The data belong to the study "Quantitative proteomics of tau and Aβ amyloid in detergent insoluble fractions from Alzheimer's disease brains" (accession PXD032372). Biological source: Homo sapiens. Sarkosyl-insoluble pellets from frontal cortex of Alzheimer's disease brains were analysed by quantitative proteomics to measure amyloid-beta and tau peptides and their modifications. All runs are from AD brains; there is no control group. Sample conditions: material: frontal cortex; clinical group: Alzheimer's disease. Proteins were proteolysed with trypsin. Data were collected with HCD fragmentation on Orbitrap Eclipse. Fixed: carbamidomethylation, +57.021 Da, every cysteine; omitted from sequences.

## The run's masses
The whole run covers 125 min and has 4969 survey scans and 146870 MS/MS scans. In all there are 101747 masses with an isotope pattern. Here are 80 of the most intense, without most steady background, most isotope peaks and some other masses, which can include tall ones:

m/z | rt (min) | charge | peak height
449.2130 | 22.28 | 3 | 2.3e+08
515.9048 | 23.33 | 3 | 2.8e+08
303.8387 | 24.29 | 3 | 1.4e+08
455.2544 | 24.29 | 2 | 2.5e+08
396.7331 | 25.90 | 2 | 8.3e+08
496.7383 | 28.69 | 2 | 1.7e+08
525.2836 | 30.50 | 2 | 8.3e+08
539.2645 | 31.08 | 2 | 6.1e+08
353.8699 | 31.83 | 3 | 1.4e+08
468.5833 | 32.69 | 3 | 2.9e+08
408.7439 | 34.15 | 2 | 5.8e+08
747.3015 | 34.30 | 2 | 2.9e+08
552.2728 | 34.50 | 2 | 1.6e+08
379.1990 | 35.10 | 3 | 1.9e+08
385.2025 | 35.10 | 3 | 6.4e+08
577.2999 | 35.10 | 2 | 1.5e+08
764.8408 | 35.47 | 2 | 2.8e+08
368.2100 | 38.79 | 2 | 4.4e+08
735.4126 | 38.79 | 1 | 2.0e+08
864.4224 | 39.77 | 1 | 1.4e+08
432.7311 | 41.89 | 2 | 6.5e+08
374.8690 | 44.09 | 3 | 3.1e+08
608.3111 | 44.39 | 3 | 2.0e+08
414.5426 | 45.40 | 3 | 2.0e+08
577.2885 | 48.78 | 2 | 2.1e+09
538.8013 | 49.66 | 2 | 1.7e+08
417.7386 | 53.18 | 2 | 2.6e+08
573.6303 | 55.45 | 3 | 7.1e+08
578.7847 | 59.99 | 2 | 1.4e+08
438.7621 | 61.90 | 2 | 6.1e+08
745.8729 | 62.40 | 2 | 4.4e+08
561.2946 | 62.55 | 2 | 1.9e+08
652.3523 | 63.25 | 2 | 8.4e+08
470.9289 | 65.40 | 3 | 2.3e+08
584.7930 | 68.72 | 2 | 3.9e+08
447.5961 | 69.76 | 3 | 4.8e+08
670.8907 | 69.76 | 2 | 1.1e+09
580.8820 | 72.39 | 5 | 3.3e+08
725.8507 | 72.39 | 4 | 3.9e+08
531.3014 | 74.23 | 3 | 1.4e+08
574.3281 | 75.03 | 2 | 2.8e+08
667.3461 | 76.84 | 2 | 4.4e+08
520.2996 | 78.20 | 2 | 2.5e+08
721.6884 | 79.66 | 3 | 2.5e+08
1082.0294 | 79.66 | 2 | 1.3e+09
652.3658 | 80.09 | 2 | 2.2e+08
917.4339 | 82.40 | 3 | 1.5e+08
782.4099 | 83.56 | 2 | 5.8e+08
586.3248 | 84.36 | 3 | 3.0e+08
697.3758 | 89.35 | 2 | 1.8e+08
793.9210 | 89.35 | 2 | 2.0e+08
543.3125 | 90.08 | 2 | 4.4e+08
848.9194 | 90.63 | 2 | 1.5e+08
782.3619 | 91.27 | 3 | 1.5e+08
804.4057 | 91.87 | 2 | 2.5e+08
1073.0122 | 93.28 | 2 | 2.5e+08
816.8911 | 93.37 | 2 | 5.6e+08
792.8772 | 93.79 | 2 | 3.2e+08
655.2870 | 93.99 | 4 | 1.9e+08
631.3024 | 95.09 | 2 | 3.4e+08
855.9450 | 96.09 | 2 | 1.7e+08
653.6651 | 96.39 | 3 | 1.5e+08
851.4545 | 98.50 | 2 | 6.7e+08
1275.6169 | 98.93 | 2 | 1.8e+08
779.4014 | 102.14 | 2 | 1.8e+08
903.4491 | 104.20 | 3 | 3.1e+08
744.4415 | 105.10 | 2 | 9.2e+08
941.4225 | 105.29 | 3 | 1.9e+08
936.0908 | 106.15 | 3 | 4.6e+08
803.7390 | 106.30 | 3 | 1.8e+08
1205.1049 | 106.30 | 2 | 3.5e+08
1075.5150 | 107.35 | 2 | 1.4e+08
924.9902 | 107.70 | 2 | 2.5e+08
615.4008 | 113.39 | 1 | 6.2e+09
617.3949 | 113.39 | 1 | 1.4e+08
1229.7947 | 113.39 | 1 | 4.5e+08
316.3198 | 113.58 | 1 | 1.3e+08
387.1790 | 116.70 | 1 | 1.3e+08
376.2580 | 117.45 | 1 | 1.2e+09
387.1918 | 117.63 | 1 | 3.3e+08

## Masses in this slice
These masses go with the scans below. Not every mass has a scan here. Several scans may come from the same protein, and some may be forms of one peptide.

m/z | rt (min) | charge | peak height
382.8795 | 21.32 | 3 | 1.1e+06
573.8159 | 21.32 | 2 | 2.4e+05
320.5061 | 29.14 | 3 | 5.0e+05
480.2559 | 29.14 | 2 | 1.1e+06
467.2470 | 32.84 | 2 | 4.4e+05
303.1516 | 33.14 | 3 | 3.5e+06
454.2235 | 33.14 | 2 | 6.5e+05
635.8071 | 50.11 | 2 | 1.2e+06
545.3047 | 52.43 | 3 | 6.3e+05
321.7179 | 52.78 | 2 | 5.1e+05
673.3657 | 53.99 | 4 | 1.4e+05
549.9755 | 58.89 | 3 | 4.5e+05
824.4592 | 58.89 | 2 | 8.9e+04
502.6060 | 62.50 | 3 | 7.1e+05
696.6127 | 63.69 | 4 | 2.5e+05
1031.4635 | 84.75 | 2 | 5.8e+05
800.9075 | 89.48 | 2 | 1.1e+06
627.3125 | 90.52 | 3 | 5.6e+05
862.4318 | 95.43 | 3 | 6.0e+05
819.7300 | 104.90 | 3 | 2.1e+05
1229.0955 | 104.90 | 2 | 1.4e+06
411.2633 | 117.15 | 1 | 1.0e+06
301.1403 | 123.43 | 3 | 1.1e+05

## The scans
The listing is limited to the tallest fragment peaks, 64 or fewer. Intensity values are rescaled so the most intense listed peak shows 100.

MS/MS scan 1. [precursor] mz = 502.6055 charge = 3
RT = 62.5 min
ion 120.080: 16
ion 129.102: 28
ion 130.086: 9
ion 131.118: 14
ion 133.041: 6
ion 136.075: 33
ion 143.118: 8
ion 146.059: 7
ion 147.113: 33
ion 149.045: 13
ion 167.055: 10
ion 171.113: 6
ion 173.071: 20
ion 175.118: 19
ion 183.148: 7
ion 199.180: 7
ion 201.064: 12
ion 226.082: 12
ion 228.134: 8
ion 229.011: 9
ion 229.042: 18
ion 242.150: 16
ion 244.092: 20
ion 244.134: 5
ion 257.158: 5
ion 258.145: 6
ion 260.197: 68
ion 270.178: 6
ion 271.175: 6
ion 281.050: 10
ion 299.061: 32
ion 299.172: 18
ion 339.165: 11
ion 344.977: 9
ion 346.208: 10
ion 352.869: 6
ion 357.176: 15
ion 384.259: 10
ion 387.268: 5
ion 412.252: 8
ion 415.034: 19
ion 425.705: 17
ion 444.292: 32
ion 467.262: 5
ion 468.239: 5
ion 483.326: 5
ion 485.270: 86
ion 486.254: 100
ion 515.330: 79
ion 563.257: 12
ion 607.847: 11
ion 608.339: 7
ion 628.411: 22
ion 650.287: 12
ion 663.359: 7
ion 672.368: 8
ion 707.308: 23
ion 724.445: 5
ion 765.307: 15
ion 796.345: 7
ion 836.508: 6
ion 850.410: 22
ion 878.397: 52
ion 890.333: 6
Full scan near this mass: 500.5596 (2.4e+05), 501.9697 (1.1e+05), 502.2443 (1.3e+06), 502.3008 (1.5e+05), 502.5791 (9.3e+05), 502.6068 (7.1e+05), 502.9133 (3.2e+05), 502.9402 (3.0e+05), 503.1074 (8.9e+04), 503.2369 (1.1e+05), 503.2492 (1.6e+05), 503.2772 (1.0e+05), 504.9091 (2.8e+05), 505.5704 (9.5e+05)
Interpreted peaks: 515.330 y5 | 878.397 b7 | 136.075 Imm-Y | 444.292 y4 | 628.411 y6 | 175.118 y1 | 242.150 int. IAG | 765.307 b6 | 563.257 b4 | 607.847 y11++ | 228.134 int. AGV | 663.359 y12-NH3++ | 270.178 int. GVI | 271.175 y2-NH3 | 387.268 y3
First choice: YQDRDSLIAGVIR [0.99]
From: TBC1 domain family member 17 (TBC1D17, Q9HA65)

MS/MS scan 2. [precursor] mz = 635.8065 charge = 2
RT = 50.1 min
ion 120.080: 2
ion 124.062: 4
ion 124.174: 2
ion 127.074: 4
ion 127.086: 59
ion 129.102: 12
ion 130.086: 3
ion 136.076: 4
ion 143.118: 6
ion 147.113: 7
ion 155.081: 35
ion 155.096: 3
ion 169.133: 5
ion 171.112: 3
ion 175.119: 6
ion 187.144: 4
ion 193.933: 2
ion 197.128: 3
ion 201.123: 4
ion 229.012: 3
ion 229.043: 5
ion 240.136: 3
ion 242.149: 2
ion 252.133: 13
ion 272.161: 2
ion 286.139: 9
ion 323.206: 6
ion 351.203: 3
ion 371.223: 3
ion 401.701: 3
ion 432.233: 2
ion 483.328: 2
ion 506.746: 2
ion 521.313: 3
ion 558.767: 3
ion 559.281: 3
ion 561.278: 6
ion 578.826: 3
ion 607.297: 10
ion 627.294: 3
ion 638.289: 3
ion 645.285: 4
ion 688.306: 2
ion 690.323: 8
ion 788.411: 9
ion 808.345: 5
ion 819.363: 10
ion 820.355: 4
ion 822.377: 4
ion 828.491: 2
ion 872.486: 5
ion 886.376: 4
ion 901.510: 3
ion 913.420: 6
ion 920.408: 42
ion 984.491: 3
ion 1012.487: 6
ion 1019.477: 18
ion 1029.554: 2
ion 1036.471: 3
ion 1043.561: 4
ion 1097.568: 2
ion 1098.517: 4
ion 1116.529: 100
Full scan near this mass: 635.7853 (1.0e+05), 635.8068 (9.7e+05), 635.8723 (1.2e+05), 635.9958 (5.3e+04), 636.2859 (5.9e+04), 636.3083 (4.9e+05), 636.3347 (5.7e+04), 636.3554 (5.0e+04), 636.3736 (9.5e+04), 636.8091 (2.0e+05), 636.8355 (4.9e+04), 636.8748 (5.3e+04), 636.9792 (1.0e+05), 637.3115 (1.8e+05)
Interpreted peaks: 1116.529 y9 | 127.086 a2 | 920.408 y7 | 155.081 b2 | 1019.477 y8 | 252.133 b3 | 819.363 y6 | 607.297 y10++ | 690.323 y5 | 323.206 a4 | 561.278 y4 | 175.119 y1 | 169.133 int. PV-CO | 201.123 int. VT | 1098.517 y9-H2O | 197.128 int. PV | 558.767 y9++ | 627.294 p-NH3++ | 351.203 b4 | 432.233 y3
First choice: GPPVTEEEWAR [0.99]
From: TBC1 domain family member 17 (TBC1D17, Q9HA65)

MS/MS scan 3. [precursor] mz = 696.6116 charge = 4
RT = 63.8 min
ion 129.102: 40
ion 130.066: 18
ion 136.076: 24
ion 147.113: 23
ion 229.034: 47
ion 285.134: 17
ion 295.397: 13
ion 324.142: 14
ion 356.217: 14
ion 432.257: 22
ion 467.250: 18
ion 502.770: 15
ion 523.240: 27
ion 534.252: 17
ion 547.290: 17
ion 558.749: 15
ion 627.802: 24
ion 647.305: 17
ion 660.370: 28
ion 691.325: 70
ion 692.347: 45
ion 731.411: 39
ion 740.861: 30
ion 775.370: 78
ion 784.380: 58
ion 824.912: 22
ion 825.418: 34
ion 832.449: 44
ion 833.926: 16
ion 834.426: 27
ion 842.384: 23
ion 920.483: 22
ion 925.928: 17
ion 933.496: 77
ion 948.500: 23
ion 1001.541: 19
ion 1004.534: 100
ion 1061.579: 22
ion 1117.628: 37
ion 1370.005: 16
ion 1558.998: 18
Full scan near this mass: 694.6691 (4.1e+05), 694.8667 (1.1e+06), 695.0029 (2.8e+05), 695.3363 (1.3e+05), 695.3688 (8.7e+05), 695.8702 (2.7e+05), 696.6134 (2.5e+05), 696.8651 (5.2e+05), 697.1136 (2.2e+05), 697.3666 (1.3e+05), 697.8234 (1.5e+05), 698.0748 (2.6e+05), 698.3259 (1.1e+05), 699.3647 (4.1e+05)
Interpreted peaks: 1004.534 y9 | 775.370 b16-H2O++ | 933.496 y8 | 691.325 b14++ | 784.380 b16++ | 692.347 p-NH3++++ | 832.449 y7 | 731.411 y6 | 1117.628 y10 | 825.418 b17-H2O++ isotope | 740.861 b15++ | 660.370 y5 | 834.426 b17++ isotope | 432.257 y3 | 824.912 b17-H2O++ | 1001.541 y20++ | 467.250 y8++ | 285.134 b2 | 547.290 y4 | 833.926 b17++ | 502.770 y9++
First choice: HFNTGPKPN[Deamidated]STAAGVSVIATTALDKER [0.65]; HFN[Deamidated]TGPKPNSTAAGVSVIATTALDKER [0.25]
From: Serine/threonine-protein kinase DCLK1 (DCLK1, O15075)

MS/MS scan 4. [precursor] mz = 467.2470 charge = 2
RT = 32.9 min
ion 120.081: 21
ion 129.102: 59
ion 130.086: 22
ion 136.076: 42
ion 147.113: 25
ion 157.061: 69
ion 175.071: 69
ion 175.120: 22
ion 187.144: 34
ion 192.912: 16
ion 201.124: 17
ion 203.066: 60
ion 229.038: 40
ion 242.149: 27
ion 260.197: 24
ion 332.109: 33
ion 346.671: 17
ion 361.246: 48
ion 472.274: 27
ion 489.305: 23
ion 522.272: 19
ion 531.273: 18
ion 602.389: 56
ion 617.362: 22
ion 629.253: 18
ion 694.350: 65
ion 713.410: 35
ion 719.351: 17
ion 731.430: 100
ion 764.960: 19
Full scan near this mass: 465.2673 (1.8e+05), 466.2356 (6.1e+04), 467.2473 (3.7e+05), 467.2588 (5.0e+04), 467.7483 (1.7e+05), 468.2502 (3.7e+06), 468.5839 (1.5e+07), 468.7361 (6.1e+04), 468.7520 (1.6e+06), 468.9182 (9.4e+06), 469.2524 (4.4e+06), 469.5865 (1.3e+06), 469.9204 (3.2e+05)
Interpreted peaks: 731.430 y6 | 175.071 a2 | 203.066 b2 | 129.102 y1-H2O | 602.389 y5 | 361.246 y3 | 332.109 b3 | 242.149 int. LQ | 472.274 y4-NH3 | 147.113 y1 | 260.197 y2 | 489.305 y4 | 130.086 y1-NH3
First choice: SDELQTIK [0.99]
From: RNA-binding Raly-like protein (RALYL, Q86SE5)

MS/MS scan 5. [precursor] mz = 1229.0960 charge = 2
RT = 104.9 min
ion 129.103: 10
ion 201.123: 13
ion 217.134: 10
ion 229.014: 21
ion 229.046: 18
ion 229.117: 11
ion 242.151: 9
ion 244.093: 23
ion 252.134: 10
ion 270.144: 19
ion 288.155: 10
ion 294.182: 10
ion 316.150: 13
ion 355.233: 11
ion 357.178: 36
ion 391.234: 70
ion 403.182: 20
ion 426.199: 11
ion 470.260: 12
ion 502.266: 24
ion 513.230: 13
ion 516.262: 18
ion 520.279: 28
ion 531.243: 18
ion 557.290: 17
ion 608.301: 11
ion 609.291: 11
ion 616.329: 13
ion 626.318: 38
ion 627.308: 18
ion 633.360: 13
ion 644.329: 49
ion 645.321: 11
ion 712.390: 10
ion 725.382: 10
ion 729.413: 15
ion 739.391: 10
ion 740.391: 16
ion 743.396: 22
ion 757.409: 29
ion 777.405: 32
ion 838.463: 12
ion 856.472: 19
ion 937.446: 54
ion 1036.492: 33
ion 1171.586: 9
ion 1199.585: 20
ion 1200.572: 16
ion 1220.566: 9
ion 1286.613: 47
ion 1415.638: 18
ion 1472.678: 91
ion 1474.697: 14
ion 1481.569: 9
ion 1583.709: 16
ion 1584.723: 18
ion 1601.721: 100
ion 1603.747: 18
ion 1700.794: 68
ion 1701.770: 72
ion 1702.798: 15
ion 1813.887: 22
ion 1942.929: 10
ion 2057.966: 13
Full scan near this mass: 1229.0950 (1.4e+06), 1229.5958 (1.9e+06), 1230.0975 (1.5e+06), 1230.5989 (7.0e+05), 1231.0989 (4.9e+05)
Interpreted peaks: 1601.721 y14 | 1472.678 y13 | 391.234 y3 | 1700.794 y15 | 937.446 y8 | 644.329 b6 | 1286.613 y11 | 626.318 b6-H2O | 357.178 int. LDQ | 777.405 y7 | 757.409 b7 | 520.279 y4 | 502.266 y4-H2O | 244.093 int. DQ | 1813.887 y16 | 403.182 int. SSLD | 1199.585 y10 | 270.144 b3-H2O | 856.472 b8 | 627.308 b6-NH3 | 1584.723 y14-H2O isotope | 1415.638 y12 | 516.262 b5 | 1583.709 y14-H2O | 740.391 b7-NH3 | 729.413 a7 | 316.150 int. SLD | 633.360 y5 | 201.123 b2 | 616.329 y5-NH3 | 470.260 int. LDQL | 838.463 b8-H2O | 229.117 int. LD | 129.103 y1-H2O | 739.391 b7-H2O | 288.155 b3 | 294.182 y2 | 242.151 int. QL | 1171.586 b11 | 1220.566 p-NH3++
First choice: ISSLDQLVEGESYVCGSIEPFK [0.99]
From: Serine/threonine-protein kinase DCLK1 (DCLK1, O15075)

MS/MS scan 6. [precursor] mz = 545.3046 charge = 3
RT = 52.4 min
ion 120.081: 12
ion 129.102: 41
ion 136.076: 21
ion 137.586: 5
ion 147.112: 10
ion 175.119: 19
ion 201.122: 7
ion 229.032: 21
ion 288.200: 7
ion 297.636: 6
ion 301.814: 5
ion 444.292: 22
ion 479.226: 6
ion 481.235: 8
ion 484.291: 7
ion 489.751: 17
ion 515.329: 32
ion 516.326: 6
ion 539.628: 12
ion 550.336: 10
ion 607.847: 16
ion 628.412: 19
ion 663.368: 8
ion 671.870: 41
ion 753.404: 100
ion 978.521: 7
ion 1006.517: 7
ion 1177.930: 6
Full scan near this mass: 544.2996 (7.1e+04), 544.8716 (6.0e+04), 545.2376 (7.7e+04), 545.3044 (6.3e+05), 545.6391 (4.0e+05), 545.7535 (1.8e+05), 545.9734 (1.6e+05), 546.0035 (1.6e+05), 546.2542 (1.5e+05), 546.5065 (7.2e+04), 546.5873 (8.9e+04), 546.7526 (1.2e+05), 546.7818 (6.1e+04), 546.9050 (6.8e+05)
Relative to scan 1, this peptide measures about 128.10 Da heavier. The peaks in common include that scan's y1, y4, y5, y6 and y11++.
Interpreted peaks: 753.404 y13++ | 671.870 y12++ | 515.329 y5 | 444.292 y4 | 136.076 Imm-Y | 628.412 y6 | 175.119 y1 | 607.847 y11++ | 539.628 p-NH3+++ | 550.336 y10++ | 288.200 y2 | 201.122 int. SL
First choice: KYQDRDSLIAGVIR [0.99]
From: TBC1 domain family member 17 (TBC1D17, Q9HA65)

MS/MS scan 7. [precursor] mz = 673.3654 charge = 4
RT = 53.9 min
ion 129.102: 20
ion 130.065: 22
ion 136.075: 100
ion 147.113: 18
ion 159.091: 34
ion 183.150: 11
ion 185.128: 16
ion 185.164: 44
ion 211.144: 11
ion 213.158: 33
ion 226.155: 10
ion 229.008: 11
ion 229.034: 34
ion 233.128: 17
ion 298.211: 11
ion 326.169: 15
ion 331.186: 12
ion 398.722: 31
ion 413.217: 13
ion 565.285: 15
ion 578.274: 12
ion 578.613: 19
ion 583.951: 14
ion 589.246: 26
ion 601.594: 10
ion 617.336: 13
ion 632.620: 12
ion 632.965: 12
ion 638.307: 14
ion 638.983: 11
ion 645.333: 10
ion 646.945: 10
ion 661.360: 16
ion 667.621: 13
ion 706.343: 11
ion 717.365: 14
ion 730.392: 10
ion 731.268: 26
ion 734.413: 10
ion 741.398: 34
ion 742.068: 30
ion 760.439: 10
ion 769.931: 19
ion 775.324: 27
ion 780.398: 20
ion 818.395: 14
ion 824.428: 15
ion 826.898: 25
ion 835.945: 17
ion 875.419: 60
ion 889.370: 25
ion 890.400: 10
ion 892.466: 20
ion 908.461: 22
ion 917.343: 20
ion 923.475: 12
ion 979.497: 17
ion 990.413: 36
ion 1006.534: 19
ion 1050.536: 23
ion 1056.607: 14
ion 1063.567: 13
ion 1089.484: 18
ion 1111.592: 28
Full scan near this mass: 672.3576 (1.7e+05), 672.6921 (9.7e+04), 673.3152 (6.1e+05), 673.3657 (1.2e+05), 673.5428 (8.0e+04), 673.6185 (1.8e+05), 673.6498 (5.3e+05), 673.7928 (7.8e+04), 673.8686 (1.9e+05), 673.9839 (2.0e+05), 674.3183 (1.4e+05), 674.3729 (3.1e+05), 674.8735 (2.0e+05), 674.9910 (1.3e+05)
Interpreted peaks: 136.075 Imm-Y | 185.164 a2 | 741.398 y20+++ | 213.158 b2 | 1111.592 y20++ | 129.102 y1-H2O | 892.466 y16++ | 769.931 y14++ | 1006.534 y18++ | 147.113 y1 | 326.169 int. PLD | 1056.607 y9 | 734.413 y13++
First choice: VIAGQPLDINMAGEPKPYRPKPGNK [0.90]
From: RNA-binding Raly-like protein (RALYL, Q86SE5)

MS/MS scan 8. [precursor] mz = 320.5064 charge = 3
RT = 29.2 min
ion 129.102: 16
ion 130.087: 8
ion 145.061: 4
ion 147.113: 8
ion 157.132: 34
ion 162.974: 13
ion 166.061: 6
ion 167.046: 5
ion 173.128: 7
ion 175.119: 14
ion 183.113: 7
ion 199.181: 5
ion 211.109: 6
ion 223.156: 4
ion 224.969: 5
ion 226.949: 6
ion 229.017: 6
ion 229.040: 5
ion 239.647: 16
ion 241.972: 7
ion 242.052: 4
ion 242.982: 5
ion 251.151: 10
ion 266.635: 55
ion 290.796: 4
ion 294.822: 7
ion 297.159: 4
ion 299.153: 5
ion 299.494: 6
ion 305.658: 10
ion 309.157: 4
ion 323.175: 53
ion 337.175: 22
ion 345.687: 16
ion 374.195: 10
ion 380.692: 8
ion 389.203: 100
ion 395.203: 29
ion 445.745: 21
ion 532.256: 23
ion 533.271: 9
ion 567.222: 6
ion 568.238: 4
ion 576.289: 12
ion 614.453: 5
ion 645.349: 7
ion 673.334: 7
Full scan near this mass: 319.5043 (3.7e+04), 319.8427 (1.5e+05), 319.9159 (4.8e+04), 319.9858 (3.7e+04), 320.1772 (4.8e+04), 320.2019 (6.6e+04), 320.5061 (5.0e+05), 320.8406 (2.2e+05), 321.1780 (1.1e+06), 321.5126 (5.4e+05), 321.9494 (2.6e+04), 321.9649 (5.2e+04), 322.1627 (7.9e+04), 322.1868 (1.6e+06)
Interpreted peaks: 266.635 y4++ | 323.175 y5++ | 395.203 y3 | 532.256 y4 | 175.119 y1 | 645.349 y5 | 297.159 b3-H2O
First choice: NSLLHGYR [0.98]
From: TBC1 domain family member 17 (TBC1D17, Q9HA65)

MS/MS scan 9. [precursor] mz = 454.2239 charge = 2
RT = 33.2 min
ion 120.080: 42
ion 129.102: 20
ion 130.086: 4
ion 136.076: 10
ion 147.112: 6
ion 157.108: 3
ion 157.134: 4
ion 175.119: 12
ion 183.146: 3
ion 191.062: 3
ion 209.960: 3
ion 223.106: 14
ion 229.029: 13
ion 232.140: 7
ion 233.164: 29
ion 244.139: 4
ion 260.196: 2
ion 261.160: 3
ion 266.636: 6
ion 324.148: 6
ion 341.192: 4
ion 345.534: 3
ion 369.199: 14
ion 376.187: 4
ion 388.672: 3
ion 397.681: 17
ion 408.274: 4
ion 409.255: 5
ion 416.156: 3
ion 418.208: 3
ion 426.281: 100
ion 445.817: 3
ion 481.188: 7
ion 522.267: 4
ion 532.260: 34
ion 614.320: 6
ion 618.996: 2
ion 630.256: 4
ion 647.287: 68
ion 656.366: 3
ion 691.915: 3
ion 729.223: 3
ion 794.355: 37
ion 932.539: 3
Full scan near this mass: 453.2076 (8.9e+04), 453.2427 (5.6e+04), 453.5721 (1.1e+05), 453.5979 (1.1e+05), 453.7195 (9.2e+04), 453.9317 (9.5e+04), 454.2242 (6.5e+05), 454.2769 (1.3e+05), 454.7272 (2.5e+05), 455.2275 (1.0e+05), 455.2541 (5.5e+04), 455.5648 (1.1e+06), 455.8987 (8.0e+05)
Interpreted peaks: 647.287 y5 | 120.080 Imm-F | 794.355 y6 | 532.260 y4 | 233.164 a2 | 397.681 y6++ | 369.199 y3 | 175.119 y1 | 136.076 Imm-Y | 232.140 y2 | 324.148 y5++ | 266.636 y4++ | 630.256 y5-NH3 | 376.187 b3 | 388.672 y6-H2O++ | 261.160 b2 | 157.108 y1-H2O | 416.156 int. DYH
First choice: LFDYHGR [0.99]
From: RNA-binding Raly-like protein (RALYL, Q86SE5)

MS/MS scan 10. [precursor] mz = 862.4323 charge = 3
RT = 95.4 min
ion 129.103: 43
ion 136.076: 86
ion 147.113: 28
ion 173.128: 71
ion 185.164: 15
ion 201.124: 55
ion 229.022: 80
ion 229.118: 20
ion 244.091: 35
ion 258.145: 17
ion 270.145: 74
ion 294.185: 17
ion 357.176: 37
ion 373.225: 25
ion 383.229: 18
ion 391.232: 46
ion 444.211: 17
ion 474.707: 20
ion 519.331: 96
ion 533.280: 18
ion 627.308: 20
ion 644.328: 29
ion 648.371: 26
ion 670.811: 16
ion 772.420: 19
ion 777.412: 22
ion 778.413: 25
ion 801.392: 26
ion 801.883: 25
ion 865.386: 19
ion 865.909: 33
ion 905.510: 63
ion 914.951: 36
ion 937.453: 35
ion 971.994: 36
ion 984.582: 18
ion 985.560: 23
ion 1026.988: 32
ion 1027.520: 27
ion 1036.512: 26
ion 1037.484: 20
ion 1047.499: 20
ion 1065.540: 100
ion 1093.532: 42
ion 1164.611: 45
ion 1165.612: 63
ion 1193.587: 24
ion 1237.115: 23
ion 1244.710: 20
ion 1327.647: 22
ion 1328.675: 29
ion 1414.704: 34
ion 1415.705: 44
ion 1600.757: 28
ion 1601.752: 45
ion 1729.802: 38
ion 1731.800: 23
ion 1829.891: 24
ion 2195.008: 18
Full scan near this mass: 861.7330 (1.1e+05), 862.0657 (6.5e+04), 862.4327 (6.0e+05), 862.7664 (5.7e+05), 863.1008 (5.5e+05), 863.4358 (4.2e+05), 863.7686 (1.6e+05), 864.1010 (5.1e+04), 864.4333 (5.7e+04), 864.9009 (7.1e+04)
Compared with scan 5, the neutral mass is about 128.10 Da heavier. The peaks in common include scan 5's b2 and b6. Shifted by that mass: that scan's y3 to 519.331 (y4 here), y4 to 648.371 (y5 here), y7 to 905.510 (y8 here), y8 to 1065.540 (y9 here), y11 to 1414.704 (y12 here).
Interpreted peaks: 1065.540 y9 | 519.331 y4 | 136.076 Imm-Y | 270.145 b3-H2O | 173.128 a2 | 1165.612 y10 isotope | 905.510 y8 | 201.124 b2 | 1164.611 y10 | 1601.752 y14 isotope | 1415.705 y12 isotope | 129.103 y1-H2O | 1729.802 y15 | 357.176 int. LDQ | 914.951 y16++ | 244.091 int. DQ | 1414.704 y12 | 1026.988 y18-NH3++ | 644.328 b6 | 147.113 y1 | 1600.757 y14 | 648.371 y5 | 373.225 int. PFK | 627.308 b6-NH3 | 229.118 int. LD | 533.280 y9++ | 383.229 b4-H2O | 444.211 int. SLDQ | 258.145 int. GSI
First choice: ISSLDQLVEGESYVCGSIEPFKK [0.99]
From: Serine/threonine-protein kinase DCLK1 (DCLK1, O15075)

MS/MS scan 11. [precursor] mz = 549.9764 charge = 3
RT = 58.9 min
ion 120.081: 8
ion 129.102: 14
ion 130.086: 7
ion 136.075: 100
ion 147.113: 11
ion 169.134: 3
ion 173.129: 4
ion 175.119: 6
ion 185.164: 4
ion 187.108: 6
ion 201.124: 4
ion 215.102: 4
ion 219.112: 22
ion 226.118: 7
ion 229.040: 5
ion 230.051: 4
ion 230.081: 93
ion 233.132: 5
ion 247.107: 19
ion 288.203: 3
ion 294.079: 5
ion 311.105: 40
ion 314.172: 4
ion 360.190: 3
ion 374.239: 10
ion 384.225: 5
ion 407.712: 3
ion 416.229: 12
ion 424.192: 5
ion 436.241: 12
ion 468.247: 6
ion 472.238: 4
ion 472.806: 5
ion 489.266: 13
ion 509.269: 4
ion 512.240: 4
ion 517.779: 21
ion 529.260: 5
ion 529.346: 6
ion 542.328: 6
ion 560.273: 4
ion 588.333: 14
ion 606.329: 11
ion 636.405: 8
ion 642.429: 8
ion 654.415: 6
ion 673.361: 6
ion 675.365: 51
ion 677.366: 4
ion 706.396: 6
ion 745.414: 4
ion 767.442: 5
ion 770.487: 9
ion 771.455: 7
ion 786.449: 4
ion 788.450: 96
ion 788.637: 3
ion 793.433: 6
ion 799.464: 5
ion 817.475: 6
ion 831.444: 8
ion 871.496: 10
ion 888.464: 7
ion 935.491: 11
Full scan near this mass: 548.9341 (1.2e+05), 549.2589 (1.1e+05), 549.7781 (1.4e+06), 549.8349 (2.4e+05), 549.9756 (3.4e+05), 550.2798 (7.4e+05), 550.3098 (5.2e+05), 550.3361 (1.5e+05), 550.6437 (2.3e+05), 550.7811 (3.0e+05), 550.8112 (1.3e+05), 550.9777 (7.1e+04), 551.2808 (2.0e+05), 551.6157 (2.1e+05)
Interpreted peaks: 136.075 Imm-Y | 129.102 y1-H2O | 416.229 y8++ | 147.113 y1 | 606.329 y6 | 831.444 y8 | 636.405 b6-H2O | 130.086 y1-NH3 | 542.328 y6-CH4SO | 817.475 b7 | 654.415 b6 | 384.225 y8-CH4SO++ | 767.442 y8-CH4SO | 799.464 b7-H2O | 201.124 y2-NH3 | 407.712 y8-NH3++
First choice: KLTPITYPQGLAM[Oxidation]AK [0.90]
From: Ras-related C3 botulinum toxin substrate 1 (RAC1, P63000)
Probable second peptide in the scan: YM[Oxidation]LSVDNLK, charge 2, m/z 549.78; its peaks: 311.105 b2 | 374.239 y3 | 424.192 b3 | 489.266 y4 | 588.333 y5 | 675.365 y6 | 788.450 y7 | 935.491 y8

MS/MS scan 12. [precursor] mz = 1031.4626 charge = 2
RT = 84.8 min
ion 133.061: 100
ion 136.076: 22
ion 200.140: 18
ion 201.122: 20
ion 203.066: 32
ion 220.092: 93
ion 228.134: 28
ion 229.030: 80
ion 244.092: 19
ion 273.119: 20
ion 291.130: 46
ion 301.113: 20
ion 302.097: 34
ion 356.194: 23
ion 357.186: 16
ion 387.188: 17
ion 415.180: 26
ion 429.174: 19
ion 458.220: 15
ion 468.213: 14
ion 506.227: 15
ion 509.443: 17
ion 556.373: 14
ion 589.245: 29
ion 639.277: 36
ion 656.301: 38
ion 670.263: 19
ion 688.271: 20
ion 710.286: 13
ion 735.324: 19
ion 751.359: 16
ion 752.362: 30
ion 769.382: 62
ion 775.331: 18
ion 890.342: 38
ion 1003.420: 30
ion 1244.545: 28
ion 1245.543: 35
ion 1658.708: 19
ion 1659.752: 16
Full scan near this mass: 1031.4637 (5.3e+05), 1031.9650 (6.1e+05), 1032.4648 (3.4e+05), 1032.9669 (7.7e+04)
Interpreted peaks: 133.061 y1 | 220.092 y2 | 769.382 b7 | 291.130 y3 | 656.301 b6 | 639.277 b6-NH3 | 1245.543 b12 isotope | 302.097 int. GED | 203.066 y2-NH3 | 752.362 b7-NH3 | 228.134 b2 | 1244.545 b12 | 415.180 int. DLGE | 356.194 b3 | 201.122 int. IS | 273.119 y3-H2O | 301.113 int. QDG | 688.271 y7-NH3 | 429.174 int. QDGQ | 1658.708 b16 | 244.092 int. QD | 200.140 a2 | 387.188 y4-NH3
First choice: NLQDGQISDTGDLGEDIASN [0.90]
From: Kinesin-like protein KIF21A (KIF21A, Q7Z4S6)

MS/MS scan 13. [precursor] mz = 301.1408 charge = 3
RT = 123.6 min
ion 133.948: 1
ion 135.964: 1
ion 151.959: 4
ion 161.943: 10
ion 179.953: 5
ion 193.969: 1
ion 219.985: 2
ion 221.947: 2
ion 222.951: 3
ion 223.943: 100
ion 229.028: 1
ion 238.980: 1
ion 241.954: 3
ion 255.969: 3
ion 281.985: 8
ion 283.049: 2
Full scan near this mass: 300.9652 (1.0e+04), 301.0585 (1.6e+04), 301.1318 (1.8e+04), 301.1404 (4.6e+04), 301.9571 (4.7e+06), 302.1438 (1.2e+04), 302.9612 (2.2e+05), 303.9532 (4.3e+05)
Interpreted peaks: no ion series assigned
First choice: unidentified

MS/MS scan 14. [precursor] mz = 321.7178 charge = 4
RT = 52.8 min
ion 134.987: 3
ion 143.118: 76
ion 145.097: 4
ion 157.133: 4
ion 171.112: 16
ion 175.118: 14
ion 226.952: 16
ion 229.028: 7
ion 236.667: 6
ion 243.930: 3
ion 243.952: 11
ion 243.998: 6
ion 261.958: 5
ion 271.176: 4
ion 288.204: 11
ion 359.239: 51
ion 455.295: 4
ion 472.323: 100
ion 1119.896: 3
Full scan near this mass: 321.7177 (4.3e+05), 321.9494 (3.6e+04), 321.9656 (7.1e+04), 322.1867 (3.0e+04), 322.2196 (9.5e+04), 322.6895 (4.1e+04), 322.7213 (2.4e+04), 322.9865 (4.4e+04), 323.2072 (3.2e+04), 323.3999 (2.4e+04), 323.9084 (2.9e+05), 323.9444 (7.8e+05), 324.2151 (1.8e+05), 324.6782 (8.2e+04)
Interpreted peaks: no ion series assigned
First choice: unidentified

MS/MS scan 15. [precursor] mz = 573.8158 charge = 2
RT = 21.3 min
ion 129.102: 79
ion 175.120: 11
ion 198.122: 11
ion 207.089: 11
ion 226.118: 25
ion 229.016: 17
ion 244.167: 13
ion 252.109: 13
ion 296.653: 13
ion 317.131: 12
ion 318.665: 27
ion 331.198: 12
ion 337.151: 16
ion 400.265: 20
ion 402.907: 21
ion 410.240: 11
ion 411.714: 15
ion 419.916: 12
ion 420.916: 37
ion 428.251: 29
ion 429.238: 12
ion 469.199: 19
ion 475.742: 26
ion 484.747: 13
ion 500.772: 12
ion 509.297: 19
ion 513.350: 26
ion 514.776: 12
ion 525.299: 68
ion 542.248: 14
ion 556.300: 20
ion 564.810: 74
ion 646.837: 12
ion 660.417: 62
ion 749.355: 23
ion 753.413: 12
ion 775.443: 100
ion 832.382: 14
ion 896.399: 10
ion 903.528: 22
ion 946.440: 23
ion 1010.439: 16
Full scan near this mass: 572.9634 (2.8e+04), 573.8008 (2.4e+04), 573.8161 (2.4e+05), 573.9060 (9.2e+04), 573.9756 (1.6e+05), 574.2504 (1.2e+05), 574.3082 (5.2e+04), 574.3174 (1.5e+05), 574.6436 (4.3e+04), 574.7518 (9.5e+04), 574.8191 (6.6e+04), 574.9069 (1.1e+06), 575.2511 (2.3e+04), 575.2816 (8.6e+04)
Interpreted peaks: 775.443 y6 | 129.102 y1-H2O | 564.810 p-H2O++ | 660.417 y5 | 513.350 y4 | 903.528 y7 | 400.265 y3 | 469.199 b4-H2O | 509.297 y8++ | 244.167 y2 | 500.772 b8++
First choice: ENKDFIRPK [0.99]
From: Serine/threonine-protein kinase DCLK1 (DCLK1, O15075)

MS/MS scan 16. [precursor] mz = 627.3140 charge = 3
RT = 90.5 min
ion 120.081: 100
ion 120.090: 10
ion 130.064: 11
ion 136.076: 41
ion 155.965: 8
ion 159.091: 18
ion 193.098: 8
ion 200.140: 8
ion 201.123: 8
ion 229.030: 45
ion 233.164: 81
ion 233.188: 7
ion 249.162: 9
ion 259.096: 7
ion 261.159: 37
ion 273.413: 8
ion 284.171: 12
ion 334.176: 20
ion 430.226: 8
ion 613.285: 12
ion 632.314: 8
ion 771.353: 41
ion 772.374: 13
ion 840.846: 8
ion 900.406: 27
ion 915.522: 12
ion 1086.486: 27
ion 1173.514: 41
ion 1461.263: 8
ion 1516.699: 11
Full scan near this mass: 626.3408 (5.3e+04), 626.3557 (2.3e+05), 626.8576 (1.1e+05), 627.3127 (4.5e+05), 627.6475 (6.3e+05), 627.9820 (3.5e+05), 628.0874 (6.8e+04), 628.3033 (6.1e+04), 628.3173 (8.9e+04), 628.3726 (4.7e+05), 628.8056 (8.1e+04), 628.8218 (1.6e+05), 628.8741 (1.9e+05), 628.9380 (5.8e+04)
Interpreted peaks: 120.081 Imm-F | 233.164 a2 | 771.353 y7 | 136.076 Imm-Y | 1173.514 y10 | 261.159 b2 | 900.406 y8 | 1086.486 y9 | 334.176 int. LGY | 159.091 Imm-W | 284.171 y2 | 613.285 y5 | 201.123 int. LS
First choice: FLLGYLSWEGTAEEHK [0.90]
From: TBC1 domain family member 17 (TBC1D17, Q9HA65)

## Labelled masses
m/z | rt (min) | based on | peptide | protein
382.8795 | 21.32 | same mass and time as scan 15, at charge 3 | ENKDFIRPK | DCLK1
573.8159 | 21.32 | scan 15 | ENKDFIRPK | DCLK1
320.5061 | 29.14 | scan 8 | NSLLHGYR | TBC1D17
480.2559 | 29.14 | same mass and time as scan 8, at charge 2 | NSLLHGYR | TBC1D17
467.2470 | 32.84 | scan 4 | SDELQTIK | RALYL
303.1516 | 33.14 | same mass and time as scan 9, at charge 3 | LFDYHGR | RALYL
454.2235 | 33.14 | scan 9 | LFDYHGR | RALYL
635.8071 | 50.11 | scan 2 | GPPVTEEEWAR | TBC1D17
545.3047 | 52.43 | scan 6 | KYQDRDSLIAGVIR | TBC1D17
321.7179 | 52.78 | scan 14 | unknown | -
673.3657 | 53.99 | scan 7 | VIAGQPLDINMAGEPKPYRPKPGNK | RALYL
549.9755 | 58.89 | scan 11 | KLTPITYPQGLAM[Oxidation]AK | RAC1
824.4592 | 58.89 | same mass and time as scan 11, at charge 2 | KLTPITYPQGLAM[Oxidation]AK | RAC1
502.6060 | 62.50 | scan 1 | YQDRDSLIAGVIR | TBC1D17
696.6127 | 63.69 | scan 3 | HFNTGPKPN[Deamidated]STAAGVSVIATTALDKER (site uncertain) | DCLK1
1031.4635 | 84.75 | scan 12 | NLQDGQISDTGDLGEDIASN | KIF21A
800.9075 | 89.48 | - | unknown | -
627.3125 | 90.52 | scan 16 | FLLGYLSWEGTAEEHK | TBC1D17
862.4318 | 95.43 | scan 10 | ISSLDQLVEGESYVCGSIEPFKK | DCLK1
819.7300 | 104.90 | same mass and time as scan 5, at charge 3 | ISSLDQLVEGESYVCGSIEPFK | DCLK1
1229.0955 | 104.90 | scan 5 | ISSLDQLVEGESYVCGSIEPFK | DCLK1
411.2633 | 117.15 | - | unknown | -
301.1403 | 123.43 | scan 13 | unknown | -

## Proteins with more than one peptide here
- Scans 1, 2, 6, 8 and 16: 5 peptides of TBC1 domain family member 17 (TBC1D17, Q9HA65). These scans cover residues 23-36, 278-288, 322-337 and 365-372 of its 648 residues.
- Scans 3, 5, 10 and 15: 4 peptides of Serine/threonine-protein kinase DCLK1 (DCLK1, O15075). These scans cover residues 117-139, 178-186 and 668-694 of its 740 residues.
- Scans 4, 7 and 9: 3 peptides of RNA-binding Raly-like protein (RALYL, Q86SE5). These scans cover residues 79-103, 139-145 and 193-200 of its 291 residues.